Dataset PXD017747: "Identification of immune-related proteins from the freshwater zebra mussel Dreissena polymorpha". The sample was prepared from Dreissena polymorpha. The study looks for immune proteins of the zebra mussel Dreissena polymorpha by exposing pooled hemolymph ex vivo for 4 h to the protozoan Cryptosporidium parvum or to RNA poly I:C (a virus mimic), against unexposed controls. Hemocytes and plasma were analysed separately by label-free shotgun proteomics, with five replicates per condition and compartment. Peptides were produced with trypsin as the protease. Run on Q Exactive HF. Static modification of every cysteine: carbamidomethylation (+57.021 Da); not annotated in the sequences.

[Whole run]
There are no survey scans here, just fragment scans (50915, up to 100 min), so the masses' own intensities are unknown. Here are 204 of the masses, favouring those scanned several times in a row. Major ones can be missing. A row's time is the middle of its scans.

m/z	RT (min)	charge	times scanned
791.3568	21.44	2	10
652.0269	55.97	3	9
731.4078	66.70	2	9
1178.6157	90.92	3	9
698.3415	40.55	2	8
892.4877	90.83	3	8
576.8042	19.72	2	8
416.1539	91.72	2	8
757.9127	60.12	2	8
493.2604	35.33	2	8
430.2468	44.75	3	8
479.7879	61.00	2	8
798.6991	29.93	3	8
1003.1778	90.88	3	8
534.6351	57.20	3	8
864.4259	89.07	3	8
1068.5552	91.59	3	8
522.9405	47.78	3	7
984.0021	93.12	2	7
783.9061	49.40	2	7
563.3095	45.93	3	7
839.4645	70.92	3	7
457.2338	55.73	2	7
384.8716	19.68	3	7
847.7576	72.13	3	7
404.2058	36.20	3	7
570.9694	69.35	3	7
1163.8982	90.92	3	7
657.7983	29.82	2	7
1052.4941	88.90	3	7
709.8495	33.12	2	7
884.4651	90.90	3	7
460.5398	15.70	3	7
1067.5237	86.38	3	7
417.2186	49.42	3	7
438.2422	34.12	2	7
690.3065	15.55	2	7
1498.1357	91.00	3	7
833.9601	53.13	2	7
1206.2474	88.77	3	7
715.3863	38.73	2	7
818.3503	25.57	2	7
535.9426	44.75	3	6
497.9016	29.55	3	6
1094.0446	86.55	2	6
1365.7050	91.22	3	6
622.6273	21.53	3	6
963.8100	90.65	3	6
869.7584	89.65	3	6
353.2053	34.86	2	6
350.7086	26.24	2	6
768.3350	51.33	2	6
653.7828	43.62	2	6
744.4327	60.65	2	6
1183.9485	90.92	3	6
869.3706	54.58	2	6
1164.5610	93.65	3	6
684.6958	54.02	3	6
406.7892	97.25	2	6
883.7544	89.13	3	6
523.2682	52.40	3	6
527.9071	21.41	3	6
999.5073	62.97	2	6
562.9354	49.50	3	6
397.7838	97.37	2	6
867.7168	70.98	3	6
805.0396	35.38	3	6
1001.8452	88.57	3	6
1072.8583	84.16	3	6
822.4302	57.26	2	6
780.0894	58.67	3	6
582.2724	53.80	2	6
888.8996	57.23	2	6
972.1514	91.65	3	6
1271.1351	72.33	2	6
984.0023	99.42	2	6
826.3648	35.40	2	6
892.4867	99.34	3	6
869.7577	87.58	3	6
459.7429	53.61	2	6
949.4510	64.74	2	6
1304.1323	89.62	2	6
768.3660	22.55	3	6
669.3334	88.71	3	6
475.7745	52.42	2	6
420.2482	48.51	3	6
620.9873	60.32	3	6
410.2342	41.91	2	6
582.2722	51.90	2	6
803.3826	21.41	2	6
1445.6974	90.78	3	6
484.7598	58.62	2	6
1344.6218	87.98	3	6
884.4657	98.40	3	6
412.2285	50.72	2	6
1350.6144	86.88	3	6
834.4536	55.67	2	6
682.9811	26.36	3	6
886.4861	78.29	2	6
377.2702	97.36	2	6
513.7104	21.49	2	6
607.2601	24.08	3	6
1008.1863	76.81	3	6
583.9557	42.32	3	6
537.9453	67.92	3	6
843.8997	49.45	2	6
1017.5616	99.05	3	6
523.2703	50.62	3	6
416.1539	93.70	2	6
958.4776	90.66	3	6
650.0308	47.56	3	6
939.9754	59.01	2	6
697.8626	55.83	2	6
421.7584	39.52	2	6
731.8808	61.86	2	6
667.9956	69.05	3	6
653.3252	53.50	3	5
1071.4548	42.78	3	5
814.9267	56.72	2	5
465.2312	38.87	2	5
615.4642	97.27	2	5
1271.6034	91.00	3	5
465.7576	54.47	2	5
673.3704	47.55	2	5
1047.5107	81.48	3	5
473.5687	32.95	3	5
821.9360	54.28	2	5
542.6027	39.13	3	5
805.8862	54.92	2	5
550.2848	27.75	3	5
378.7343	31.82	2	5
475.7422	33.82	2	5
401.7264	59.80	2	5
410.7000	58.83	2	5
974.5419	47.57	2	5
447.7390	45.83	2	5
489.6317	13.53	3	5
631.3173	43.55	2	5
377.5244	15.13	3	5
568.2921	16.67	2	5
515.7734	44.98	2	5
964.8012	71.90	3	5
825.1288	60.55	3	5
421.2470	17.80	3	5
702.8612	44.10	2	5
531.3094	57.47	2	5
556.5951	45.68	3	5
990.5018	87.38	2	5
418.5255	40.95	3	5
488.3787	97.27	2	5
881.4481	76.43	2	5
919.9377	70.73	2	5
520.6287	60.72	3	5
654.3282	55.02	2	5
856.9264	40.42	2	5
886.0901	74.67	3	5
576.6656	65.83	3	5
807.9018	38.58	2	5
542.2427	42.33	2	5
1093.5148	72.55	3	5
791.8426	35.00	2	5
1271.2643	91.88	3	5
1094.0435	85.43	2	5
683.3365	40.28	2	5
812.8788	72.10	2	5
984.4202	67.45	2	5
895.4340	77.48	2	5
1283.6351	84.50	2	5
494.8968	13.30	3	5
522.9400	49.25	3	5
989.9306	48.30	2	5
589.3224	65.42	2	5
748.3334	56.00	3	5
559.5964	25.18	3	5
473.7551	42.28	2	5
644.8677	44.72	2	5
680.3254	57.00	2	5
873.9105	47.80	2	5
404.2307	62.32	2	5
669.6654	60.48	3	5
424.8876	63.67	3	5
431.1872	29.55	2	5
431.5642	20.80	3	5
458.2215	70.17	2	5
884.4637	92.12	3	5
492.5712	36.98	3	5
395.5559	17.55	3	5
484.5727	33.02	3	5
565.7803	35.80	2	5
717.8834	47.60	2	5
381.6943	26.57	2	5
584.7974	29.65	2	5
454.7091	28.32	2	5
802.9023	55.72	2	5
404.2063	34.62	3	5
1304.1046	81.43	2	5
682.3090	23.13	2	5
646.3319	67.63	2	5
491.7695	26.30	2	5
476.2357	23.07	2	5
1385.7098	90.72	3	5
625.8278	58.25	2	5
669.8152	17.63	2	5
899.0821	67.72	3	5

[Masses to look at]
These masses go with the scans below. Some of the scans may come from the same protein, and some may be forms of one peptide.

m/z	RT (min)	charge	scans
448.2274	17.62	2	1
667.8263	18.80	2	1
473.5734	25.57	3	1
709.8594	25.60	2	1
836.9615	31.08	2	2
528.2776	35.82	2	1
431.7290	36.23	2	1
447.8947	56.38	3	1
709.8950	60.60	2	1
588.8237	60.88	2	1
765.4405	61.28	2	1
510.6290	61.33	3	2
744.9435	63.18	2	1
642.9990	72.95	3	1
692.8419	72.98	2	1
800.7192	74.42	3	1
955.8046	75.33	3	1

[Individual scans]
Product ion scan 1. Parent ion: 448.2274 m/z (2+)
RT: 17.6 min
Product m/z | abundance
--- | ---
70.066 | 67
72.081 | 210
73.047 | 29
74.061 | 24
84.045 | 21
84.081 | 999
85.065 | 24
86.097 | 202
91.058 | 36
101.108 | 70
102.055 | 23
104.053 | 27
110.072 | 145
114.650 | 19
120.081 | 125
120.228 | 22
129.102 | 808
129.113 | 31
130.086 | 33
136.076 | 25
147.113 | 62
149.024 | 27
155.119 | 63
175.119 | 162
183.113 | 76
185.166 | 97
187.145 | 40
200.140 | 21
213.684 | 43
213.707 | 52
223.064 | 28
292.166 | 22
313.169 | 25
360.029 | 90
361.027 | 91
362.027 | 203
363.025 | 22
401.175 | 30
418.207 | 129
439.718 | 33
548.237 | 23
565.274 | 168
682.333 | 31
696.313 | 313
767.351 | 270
Top hit: KAMFGGER, 99%
Fragment matches: 84.081: K-NH3 immonium | 696.313: y6 | 767.351: y7 | 565.274: y5 | 175.119: y1 | 418.207: y4 | 120.081: F immonium | 183.113: b2-NH3 | 101.108: a1 | 439.718: precursor-NH3++ | 129.113: R immonium | 401.175: y4-NH3 | 104.053: M immonium | 313.169: b3-H2O | 102.055: E immonium | 200.140: b2 | 84.045: E-H2O immonium

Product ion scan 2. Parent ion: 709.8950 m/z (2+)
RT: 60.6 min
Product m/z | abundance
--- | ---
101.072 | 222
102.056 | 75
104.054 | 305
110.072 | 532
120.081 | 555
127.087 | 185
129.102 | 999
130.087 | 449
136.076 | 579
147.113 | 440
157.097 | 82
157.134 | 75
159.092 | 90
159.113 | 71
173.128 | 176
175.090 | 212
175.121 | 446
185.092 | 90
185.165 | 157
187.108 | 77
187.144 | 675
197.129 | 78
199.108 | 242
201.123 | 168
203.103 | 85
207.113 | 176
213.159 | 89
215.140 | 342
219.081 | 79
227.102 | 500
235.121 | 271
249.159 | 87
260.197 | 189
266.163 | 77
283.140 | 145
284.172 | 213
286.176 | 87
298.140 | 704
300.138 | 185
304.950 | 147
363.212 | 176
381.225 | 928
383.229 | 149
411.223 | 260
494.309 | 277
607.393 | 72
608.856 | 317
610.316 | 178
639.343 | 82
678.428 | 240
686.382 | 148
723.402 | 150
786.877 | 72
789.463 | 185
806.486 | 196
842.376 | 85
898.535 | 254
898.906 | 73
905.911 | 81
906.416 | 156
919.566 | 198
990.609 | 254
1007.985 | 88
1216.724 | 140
Top hit: MAPEAIQAILPHK, 99%
Fragment matches: 129.102: y1-H2O | 381.225: y3 | 298.140: int(APE) | 110.072: H immonium | 130.087: y1-NH3 | 147.113: y1 | 608.856: y11++ | 104.054: M immonium | 494.309: y4 | 411.223: int(PEAI) | 990.609: y9 | 678.428: y6 | 101.072: Q immonium | 284.172: y2 | 175.090: a2 | 919.566: y8 | 806.486: y7 | 789.463: y7-NH3 | 300.138: b3 | 610.316: int(PEAIQA) | 363.212: y3-H2O | 266.163: y2-H2O | 102.056: E immonium | 607.393: y5

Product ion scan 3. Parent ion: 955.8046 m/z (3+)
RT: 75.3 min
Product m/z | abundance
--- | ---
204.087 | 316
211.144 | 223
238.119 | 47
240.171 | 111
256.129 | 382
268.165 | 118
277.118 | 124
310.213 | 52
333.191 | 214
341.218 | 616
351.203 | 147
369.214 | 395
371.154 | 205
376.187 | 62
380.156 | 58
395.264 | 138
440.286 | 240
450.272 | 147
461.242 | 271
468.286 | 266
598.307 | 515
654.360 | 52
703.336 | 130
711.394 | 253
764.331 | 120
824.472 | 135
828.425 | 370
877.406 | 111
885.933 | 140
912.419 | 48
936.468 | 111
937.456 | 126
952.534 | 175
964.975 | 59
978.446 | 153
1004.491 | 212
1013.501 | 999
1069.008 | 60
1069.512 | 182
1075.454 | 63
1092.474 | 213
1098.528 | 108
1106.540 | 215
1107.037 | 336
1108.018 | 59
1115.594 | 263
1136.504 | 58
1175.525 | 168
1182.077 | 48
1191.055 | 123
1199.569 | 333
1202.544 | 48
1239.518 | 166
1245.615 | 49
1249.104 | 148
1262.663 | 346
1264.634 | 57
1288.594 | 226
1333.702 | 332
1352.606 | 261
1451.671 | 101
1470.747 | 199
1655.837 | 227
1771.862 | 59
Top hit: TGPIVWGEPGTN[Deamidated]GQHAFYQLIHQGTR, 99%
Fragment matches: 1013.501: y18++ | 341.218: a4 | 598.307: y5 | 369.214: b4 | 256.129: b3 | 828.425: y14++ | 1262.663: y10 | 1107.037: y20++ 13C | 1199.569: y21++ | 1333.702: y11 | 461.242: y4 | 468.286: b5 | 1115.594: y9 | 711.394: b7 | 440.286: a5 | 1655.837: y14 | 211.144: int(PI) | 1106.540: y20++ | 333.191: y3 | 1004.491: y18-H2O++ | 371.154: int(PGTN[Deamidated]) | 1470.747: y12 | 1069.512: b20-NH3++ | 952.534: y8 | 1249.104: y22++ | 351.203: b4-H2O | 450.272: b5-H2O | 885.933: y15++ | 824.472: y7 | 1191.055: y21-NH3++ | 268.165: int(GPI) | 936.468: y16++ | 1069.008: b20-H2O++ | 964.975: y17++ | 654.360: b6 | 310.213: int(PIV) | 238.119: b3-H2O

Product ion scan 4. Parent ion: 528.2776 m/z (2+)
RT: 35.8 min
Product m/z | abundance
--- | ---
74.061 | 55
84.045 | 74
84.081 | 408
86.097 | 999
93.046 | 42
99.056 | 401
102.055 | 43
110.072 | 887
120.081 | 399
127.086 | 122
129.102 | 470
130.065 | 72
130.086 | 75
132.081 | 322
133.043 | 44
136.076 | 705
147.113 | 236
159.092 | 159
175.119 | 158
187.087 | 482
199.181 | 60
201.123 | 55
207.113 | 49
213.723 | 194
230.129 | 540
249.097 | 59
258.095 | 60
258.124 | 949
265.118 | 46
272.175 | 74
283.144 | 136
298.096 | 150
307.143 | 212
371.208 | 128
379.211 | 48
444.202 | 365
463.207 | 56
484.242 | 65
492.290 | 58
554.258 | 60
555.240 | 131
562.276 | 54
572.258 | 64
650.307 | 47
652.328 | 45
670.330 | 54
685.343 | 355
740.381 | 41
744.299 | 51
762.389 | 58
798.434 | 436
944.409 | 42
Top hit: AWLLQHCK, 99%
Fragment matches: 86.097: L/I immonium | 258.124: b2 | 110.072: H immonium | 230.129: a2 | 129.102: y1-H2O | 798.434: y6 | 84.081: K-NH3 immonium | 444.202: y3 | 685.343: y5 | 147.113: y1 | 307.143: y2 | 159.092: W immonium | 298.096: int(HC) | 555.240: y4-NH3 | 371.208: b3 | 130.086: y1-NH3 | 84.045: Q-NH3 immonium | 484.242: y7-NH3++ | 572.258: y4 | 492.290: int(LLQH) | 379.211: int(LQH) | 133.043: C(cam) immonium

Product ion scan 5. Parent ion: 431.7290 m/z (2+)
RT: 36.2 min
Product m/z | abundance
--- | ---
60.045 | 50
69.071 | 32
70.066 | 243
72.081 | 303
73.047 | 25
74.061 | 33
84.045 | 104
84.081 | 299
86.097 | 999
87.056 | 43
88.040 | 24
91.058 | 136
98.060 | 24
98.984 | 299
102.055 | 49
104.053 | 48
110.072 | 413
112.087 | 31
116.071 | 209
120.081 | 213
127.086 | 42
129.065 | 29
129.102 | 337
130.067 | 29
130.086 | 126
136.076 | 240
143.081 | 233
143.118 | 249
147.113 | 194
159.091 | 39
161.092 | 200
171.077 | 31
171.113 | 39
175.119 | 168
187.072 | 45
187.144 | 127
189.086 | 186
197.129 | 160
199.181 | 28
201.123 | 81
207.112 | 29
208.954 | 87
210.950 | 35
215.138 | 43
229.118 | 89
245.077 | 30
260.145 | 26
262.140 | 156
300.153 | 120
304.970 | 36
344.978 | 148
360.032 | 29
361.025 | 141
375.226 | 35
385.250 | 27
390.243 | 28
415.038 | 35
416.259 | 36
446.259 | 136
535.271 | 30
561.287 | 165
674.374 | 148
Top hit: STLDALDK, 98%
Fragment matches: 86.097: L/I immonium | 129.102: y1-H2O | 84.081: K-NH3 immonium | 161.092: a2 | 147.113: y1 | 189.086: b2 | 561.287: y5 | 262.140: y2 | 674.374: y6 | 446.259: y4 | 130.086: y1-NH3 | 300.153: int(LDA) | 60.045: a1 | 375.226: y3 | 74.061: T immonium | 171.077: b2-H2O | 88.040: D immonium

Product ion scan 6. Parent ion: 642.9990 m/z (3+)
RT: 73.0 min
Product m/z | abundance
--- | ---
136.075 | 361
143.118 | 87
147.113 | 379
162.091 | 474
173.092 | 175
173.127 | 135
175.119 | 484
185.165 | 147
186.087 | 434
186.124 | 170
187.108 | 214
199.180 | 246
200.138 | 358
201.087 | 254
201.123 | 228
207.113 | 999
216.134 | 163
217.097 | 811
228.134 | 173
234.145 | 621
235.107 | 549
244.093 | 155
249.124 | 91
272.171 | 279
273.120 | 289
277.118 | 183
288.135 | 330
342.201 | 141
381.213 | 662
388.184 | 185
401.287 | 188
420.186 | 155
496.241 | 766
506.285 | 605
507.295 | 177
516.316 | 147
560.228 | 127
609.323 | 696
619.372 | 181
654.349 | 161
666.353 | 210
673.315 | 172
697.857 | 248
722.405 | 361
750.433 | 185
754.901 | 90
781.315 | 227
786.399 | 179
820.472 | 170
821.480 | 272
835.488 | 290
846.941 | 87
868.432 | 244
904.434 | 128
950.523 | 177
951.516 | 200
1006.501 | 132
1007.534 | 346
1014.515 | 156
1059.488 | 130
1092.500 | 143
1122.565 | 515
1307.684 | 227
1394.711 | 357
Top hit: FSANISGKDGDLLLDFSK, 99%
Fragment matches: 207.113: a2 | 217.097: b2-H2O | 496.241: y4 | 609.323: y5 | 381.213: y3 | 234.145: y2 | 235.107: b2 | 1122.565: y10 | 186.087: int(AN) | 147.113: y1 | 722.405: y6 | 200.138: int(NI-CO) | 1394.711: y13 | 1007.534: y9 | 288.135: b3-H2O | 835.488: y7 | 273.120: int(SAN) | 697.857: y13++ | 201.123: int(IS) | 1307.684: y12 | 388.184: int(SGKD) | 950.523: y8 | 228.134: int(NI) | 186.124: int(GK) | 216.134: y2-H2O | 654.349: y12++ | 420.186: b4 | 1092.500: b11 | 342.201: int(DLL) | 173.127: int(IS-CO) | 846.941: y16++

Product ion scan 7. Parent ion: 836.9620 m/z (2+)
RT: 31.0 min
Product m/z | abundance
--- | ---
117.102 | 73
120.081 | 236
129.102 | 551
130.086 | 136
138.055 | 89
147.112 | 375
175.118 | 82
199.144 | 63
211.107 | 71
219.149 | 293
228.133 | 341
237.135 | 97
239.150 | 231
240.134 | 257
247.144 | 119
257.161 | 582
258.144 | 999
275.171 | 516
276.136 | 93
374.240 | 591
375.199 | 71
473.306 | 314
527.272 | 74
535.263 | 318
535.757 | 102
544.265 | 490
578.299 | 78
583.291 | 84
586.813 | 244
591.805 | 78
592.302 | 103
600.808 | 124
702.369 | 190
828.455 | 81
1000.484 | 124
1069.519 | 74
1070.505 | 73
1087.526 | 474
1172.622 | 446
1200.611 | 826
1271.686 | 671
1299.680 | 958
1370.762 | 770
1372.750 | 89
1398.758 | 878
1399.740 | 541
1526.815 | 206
Top hit: VFQGNRPSNSIVVQK, 99%
Fragment matches: 258.144: y2-NH3 | 1299.680: b12 | 1398.758: b13 | 1200.611: b11 | 1271.686: a12 | 374.240: y3 | 257.161: y2-H2O | 129.102: y1-H2O | 275.171: y2 | 544.265: b10++ | 1087.526: b10 | 1172.622: a11 | 147.112: y1 | 228.133: int(VQ) | 535.263: b10-H2O++ | 473.306: y4 | 219.149: a2 | 120.081: F immonium | 1526.815: b14 | 702.369: b6 | 130.086: y1-NH3 | 600.808: b11++ | 1000.484: b9 | 247.144: b2 | 592.302: b11-NH3++ | 535.757: b10-NH3++ | 276.136: int(FQ) | 828.455: precursor-NH3++ | 591.805: b11-H2O++ | 1069.519: b10-H2O | 1070.505: b10-NH3 | 375.199: b3 | 199.144: int(VV)

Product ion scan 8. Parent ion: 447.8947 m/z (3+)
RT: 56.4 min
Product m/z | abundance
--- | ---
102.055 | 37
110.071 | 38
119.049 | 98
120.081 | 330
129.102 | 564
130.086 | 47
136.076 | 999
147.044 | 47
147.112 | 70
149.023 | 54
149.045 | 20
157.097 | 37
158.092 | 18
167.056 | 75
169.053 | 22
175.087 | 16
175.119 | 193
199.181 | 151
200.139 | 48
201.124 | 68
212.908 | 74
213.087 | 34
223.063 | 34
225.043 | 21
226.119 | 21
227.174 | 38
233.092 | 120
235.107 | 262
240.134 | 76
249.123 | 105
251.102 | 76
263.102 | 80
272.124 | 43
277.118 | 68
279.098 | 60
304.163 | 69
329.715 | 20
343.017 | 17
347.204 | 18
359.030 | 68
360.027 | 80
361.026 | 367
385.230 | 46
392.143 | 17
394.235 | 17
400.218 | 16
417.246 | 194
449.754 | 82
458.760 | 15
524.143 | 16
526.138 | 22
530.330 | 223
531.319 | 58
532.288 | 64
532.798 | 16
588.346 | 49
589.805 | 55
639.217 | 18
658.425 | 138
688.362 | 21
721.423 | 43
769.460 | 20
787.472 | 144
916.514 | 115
Top hit: YDFEEKLLER, 99%
Fragment matches: 136.076: Y immonium | 120.081: F immonium | 235.107: int(DF-CO) | 530.330: y4 | 417.246: y3 | 175.119: y1 | 199.181: int(LL-CO) | 787.472: y6 | 658.425: y5 | 916.514: y7 | 249.123: int(FE-CO) | 449.754: y7-H2O++ | 263.102: int(DF) | 251.102: a2 | 304.163: y2 | 277.118: int(FE) | 532.288: y8++ | 279.098: b2 | 589.805: y9++ | 385.230: y6-H2O++ | 227.174: int(LL) | 102.055: E immonium | 329.715: y5++ | 769.460: y6-H2O | 158.092: y1-NH3 | 394.235: y6++ | 392.143: int(DFE) | 400.218: y3-NH3 | 458.760: y7++

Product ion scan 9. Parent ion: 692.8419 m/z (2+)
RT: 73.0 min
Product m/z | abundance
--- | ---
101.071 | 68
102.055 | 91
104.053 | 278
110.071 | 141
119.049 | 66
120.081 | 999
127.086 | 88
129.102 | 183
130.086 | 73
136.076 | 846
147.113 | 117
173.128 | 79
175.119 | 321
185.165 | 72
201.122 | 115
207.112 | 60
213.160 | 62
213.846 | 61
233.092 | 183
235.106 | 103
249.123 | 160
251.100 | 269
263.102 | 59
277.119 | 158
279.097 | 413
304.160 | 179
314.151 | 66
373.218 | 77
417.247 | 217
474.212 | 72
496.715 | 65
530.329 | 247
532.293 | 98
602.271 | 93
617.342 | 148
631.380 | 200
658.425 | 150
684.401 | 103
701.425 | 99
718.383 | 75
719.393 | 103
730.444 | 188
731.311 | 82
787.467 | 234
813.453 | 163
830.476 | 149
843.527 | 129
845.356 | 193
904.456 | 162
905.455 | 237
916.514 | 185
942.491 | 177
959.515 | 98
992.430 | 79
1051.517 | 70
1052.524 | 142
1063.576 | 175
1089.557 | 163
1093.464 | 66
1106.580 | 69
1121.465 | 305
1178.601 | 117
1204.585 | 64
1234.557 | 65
Against scan 8, this peptide measures about 43.01 Da heavier. Recurring here: that scan's b2, y1, y2, y3 and y4. Shifted by that mass: scan 8's y5 to 701.425, y6 to 830.476, y7 to 959.515.
Top hit: YDFEEK[Carbamyl]LLER, 75% / [Carbamyl]-YDFEEKLLER, 10%
Fragment matches (top candidate): 120.081: F immonium | 136.076: Y immonium | 279.097: b2 | 175.119: y1 | 251.100: a2 | 530.329: y4 | 417.247: y3 | 304.160: y2 | 942.491: y7-NH3 | 1089.557: y8-NH3 | 813.453: y6-NH3 | 249.123: int(FE-CO) | 277.119: int(FE) | 830.476: y6 | 684.401: y5-NH3 | 235.106: int(DF-CO) | 701.425: y5 | 959.515: y7 | 102.055: E immonium | 1106.580: y8 | 1204.585: y9-NH3 | 263.102: int(DF)

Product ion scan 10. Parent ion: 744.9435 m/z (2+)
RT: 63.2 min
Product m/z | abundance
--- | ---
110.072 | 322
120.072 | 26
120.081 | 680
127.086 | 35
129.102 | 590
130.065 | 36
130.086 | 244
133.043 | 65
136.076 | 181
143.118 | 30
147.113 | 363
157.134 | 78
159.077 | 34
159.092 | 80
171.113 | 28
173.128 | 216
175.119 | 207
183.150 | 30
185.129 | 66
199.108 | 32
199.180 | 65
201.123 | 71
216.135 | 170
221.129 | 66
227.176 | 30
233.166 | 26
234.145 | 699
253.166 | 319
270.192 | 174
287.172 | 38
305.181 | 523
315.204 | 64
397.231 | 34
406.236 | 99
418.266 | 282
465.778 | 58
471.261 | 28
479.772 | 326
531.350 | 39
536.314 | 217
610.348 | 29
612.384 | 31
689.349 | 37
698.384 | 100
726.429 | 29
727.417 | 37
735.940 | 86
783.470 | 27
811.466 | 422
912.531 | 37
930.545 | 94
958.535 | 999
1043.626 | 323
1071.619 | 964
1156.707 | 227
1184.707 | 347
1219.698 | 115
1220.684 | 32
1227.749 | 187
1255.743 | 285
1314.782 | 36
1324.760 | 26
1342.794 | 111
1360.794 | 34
Top hit: LRPETTLFIIASK, 99%
Fragment matches: 958.535: b8 | 1071.619: b9 | 234.145: y2 | 120.081: F immonium | 129.102: y1-H2O | 305.181: y3 | 811.466: b7 | 147.113: y1 | 1184.707: b10 | 479.772: b8++ | 1043.626: a9 | 253.166: b2-NH3 | 1255.743: b11 | 418.266: y4 | 130.086: y1-NH3 | 1156.707: a10 | 536.314: b9++ | 1227.749: a11 | 270.192: b2 | 216.135: y2-H2O | 1219.698: y11 | 698.384: b6 | 406.236: b7++ | 930.545: a8 | 735.940: precursor-H2O++ | 157.134: int(IA-CO) | 185.129: int(IA) | 199.180: int(II-CO) | 531.350: y5 | 287.172: y3-H2O | 689.349: int(PETTLF) | 397.231: b7-H2O++ | 159.077: int(AS) | 227.176: int(II) | 610.348: y11++ | 471.261: b8-NH3++ | 783.470: a7 | 1324.760: b12-H2O

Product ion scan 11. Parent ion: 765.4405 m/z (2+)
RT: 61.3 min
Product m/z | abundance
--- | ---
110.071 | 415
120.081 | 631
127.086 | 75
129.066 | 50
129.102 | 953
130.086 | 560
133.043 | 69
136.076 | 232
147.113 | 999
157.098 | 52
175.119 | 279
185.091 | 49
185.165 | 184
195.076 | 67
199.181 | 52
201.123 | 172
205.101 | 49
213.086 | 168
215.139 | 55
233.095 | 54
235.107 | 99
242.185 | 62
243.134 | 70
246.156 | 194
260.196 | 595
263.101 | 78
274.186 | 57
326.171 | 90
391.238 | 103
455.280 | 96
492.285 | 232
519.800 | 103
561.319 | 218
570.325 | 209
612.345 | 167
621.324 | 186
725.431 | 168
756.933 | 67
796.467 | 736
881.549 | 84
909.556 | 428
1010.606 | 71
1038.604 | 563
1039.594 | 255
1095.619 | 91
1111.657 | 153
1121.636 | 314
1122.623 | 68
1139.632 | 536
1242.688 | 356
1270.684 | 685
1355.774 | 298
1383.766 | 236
Top hit: VLRNELAIETMLK, 99%
Fragment matches: 147.113: y1 | 129.102: y1-H2O | 796.467: b7 | 1270.684: b11 | 260.196: y2 | 1038.604: b9 | 130.086: y1-NH3 | 1139.632: b10 | 909.556: b8 | 1242.688: a11 | 1121.636: b10-H2O | 1355.774: a12 | 1383.766: b12 | 492.285: y4 | 561.319: b10-H2O++ | 570.325: b10++ | 621.324: y5 | 185.165: a2 | 725.431: b6 | 612.345: b5 | 391.238: y3 | 519.800: b9++ | 455.280: b8++ | 1010.606: a9 | 243.134: int(EL) | 1122.623: b10-NH3 | 756.933: precursor-NH3++ | 242.185: y2-H2O | 215.139: int(EL-CO) | 233.095: int(TM) | 205.101: int(TM-CO)

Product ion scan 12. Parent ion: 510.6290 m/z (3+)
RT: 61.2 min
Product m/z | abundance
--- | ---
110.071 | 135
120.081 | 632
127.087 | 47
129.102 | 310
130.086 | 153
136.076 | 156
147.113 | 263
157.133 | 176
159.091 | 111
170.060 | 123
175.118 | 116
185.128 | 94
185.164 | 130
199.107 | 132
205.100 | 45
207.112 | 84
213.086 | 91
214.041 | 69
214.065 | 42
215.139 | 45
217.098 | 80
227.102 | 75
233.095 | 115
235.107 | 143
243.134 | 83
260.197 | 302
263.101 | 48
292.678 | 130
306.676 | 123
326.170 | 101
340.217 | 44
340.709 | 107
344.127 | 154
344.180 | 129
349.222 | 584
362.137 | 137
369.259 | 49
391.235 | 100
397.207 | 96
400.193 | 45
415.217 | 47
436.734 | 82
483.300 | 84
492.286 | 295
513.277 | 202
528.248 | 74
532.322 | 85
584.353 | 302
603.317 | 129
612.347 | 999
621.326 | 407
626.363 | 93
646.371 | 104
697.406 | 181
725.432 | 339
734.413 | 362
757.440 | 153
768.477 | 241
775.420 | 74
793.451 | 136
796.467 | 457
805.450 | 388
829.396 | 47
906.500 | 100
The same neutral mass as scan 11, at another charge and at about the same time. Recurring here: scan 11's b5, b6, b7, y1, y2, y3, y4 and y5.
Top hit: VLRNELAIETMLK, 99%
Fragment matches: 612.347: b5 | 796.467: b7 | 621.326: y5 | 805.450: y7 | 734.413: y6 | 725.432: b6 | 129.102: y1-H2O | 584.353: a5 | 260.197: y2 | 492.286: y4 | 147.113: y1 | 768.477: a7 | 513.277: int(LRNE) | 157.133: int(LA-CO) | 344.127: int(ETM-H2O) | 130.086: y1-NH3 | 362.137: int(ETM) | 185.164: a2 | 603.317: y5-H2O | 344.180: int(IET) | 306.676: b5++ | 233.095: int(TM) | 326.170: int(IET-H2O) | 391.235: y3 | 185.128: int(LA) | 483.300: b4 | 243.134: int(EL) | 369.259: b3 | 415.217: int(AIET) | 205.100: int(TM-CO) | 400.193: int(RNE) | 215.139: int(EL-CO)

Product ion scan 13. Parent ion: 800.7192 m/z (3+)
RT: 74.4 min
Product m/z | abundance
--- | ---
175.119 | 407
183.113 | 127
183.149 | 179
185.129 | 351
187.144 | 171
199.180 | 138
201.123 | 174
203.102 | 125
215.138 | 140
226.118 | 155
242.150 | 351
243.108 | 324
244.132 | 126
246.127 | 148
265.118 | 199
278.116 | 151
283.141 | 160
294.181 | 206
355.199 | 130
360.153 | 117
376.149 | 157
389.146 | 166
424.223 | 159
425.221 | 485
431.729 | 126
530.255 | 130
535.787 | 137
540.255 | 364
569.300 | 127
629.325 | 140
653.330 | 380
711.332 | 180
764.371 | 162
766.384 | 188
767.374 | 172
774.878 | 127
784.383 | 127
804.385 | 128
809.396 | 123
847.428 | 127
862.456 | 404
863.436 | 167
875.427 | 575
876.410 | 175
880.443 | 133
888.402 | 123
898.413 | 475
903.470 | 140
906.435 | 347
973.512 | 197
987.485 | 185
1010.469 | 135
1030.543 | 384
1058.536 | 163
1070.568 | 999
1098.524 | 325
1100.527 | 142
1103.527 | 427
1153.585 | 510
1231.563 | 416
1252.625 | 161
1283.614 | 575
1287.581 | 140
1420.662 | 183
Top hit: ALQNYFDKHGQSLNMLDMFK, 99%
Fragment matches: 1283.614: y11 | 425.221: y3 | 898.413: y7 | 653.330: y5 | 540.255: y4 | 185.129: b2 | 1098.524: y9 | 294.181: y2 | 766.384: y13-NH3++ | 987.485: y16++ | 1420.662: y12 | 1100.527: b9-NH3 | 784.383: y6 | 774.878: y13++

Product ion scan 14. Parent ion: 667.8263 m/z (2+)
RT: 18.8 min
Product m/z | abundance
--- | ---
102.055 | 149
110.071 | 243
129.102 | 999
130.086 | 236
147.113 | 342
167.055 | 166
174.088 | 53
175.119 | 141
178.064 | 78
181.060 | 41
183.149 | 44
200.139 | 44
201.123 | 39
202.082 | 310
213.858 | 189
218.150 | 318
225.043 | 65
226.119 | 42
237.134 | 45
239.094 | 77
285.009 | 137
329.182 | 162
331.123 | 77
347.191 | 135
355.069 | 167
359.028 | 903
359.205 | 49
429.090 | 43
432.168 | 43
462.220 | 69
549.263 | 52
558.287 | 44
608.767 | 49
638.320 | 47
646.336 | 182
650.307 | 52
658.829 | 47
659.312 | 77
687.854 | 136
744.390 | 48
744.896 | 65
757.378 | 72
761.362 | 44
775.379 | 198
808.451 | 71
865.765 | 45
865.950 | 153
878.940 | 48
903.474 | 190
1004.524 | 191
Top hit: NSETKEALDEAK, 99%
Fragment matches: 129.102: y1-H2O | 147.113: y1 | 218.150: y2 | 202.082: b2 | 130.086: y1-NH3 | 775.379: y7 | 1004.524: y9 | 903.474: y8 | 646.336: y6 | 329.182: y3-H2O | 102.055: E immonium | 347.191: y3 | 331.123: b3 | 659.312: precursor-NH3++ | 757.378: y7-H2O | 462.220: y4 | 174.088: a2 | 200.139: y2-H2O | 432.168: b4 | 201.123: y2-NH3

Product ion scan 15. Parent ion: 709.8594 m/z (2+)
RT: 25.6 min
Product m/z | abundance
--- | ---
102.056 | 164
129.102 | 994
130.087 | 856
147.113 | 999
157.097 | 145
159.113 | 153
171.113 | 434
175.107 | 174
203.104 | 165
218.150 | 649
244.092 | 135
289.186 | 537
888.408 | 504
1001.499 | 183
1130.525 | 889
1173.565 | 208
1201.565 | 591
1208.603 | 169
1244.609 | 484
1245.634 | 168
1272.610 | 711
Top hit: TTEEARAELEAAK, 99%
Fragment matches: 147.113: y1 | 129.102: y1-H2O | 1130.525: b10 | 130.087: y1-NH3 | 1272.610: b12 | 218.150: y2 | 1201.565: b11 | 289.186: y3 | 888.408: b8 | 1244.609: a12 | 1001.499: b9 | 175.107: a2 | 203.104: b2 | 102.056: E immonium

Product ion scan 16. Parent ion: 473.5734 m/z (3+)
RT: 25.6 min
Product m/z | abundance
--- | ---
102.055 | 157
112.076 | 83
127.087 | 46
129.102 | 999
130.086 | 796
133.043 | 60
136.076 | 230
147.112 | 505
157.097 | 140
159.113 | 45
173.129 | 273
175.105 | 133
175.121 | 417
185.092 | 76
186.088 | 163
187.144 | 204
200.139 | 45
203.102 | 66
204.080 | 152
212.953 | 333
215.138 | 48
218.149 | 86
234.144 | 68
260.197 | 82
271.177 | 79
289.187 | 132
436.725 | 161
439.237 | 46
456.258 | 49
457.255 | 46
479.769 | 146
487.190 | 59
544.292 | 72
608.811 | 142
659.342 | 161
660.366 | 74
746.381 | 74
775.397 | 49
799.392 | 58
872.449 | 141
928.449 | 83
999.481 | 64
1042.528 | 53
The same neutral mass as scan 15, at another charge and at about the same time. The peaks in common include that scan's b2, y1, y2 and y3.
Top hit: TTEEARAELEAAK, 90%
Fragment matches: 129.102: y1-H2O | 130.086: y1-NH3 | 147.112: y1 | 659.342: y12++ | 102.055: E immonium | 479.769: y9++ | 608.811: y11++ | 175.105: a2 | 289.187: y3 | 218.149: y2 | 271.177: y3-H2O | 185.092: b2-H2O | 660.366: y6 | 544.292: y10++ | 203.102: b2 | 200.139: y2-H2O

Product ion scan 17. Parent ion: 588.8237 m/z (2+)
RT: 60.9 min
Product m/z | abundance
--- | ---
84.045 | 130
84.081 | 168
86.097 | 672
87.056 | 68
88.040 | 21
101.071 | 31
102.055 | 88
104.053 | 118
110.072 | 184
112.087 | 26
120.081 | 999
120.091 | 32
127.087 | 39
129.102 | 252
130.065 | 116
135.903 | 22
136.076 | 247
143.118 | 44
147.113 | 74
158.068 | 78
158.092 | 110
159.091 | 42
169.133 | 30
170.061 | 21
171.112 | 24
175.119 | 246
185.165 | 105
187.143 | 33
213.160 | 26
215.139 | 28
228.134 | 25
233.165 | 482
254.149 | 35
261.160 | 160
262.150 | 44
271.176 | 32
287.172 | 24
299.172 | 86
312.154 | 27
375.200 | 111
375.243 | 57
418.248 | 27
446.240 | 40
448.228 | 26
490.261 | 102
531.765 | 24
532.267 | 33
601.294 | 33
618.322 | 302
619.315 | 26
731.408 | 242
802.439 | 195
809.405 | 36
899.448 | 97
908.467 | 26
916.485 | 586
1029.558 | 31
Top hit: FLNAIQDISR, 99%
Fragment matches: 120.081: F immonium | 86.097: L/I immonium | 916.485: y8 | 233.165: a2 | 618.322: y5 | 175.119: y1 | 731.408: y6 | 802.439: y7 | 261.160: b2 | 84.045: Q-NH3 immonium | 375.200: b3 | 158.092: y1-NH3 | 490.261: y4 | 899.448: y8-NH3 | 299.172: int(LNA) | 87.056: N immonium | 262.150: y2 | 446.240: b4 | 601.294: y5-NH3 | 101.071: Q immonium | 1029.558: y9 | 418.248: a4 | 112.087: R-NH3 immonium | 228.134: int(LN) | 88.040: D immonium

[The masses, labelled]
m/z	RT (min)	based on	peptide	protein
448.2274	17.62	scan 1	KAMFGGER	Glucose-6-phosphate isomerase (A0A9D4E2K9)
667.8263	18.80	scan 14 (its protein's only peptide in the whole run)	NSETKEALDEAK	Uncharacterized protein (A0A9D4JJ83) (rests on one peptide)
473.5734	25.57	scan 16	TTEEARAELEAAK	Glucose-6-phosphate isomerase (A0A9D4E2K9)
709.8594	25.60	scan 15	TTEEARAELEAAK	Glucose-6-phosphate isomerase (A0A9D4E2K9)
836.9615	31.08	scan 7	VFQGNRPSNSIVVQK	Glucose-6-phosphate isomerase (A0A9D4E2K9)
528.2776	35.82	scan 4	AWLLQHCK	Glucose-6-phosphate isomerase (A0A9D4E2K9)
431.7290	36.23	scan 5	STLDALDK	C1q domain-containing protein (A0A9D4GIT6)
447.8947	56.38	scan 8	YDFEEKLLER	C1q domain-containing protein (A0A9D4GIT6)
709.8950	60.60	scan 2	MAPEAIQAILPHK	Glucose-6-phosphate isomerase (A0A9D4E2K9)
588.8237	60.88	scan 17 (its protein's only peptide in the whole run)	FLNAIQDISR	Fibrinogen C-terminal domain-containing protein (A0A9D4F8G9) (rests on one peptide)
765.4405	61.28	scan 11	VLRNELAIETMLK	C1q domain-containing protein (A0A9D4GIT6)
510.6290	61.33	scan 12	VLRNELAIETMLK	C1q domain-containing protein (A0A9D4GIT6)
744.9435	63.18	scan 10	LRPETTLFIIASK	Glucose-6-phosphate isomerase (A0A9D4E2K9)
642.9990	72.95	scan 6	FSANISGKDGDLLLDFSK	Glucose-6-phosphate isomerase (A0A9D4E2K9)
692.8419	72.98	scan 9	YDFEEK[Carbamyl]LLER (site uncertain)	C1q domain-containing protein (A0A9D4GIT6)
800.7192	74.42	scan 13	ALQNYFDKHGQSLNMLDMFK	Glucose-6-phosphate isomerase (A0A9D4E2K9)
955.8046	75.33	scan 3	TGPIVWGEPGTN[Deamidated]GQHAFYQLIHQGTR	Glucose-6-phosphate isomerase (A0A9D4E2K9)

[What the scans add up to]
- Scans 1, 2, 3, 4, 6, 7, 10, 13, 15 and 16: 9 peptides of Glucose-6-phosphate isomerase (DPMN_173383, A0A9D4E2K9). These scans cover residues 17-36, 45-62, 87-94, 203-215, 231-238, 380-405 and 446-486 of its 559 residues.
- Scans 5, 8, 9, 11 and 12: 3 peptides of C1q domain-containing protein (DPMN_143252, A0A9D4GIT6). These scans cover residues 20-42 and 53-60 of its 240 residues.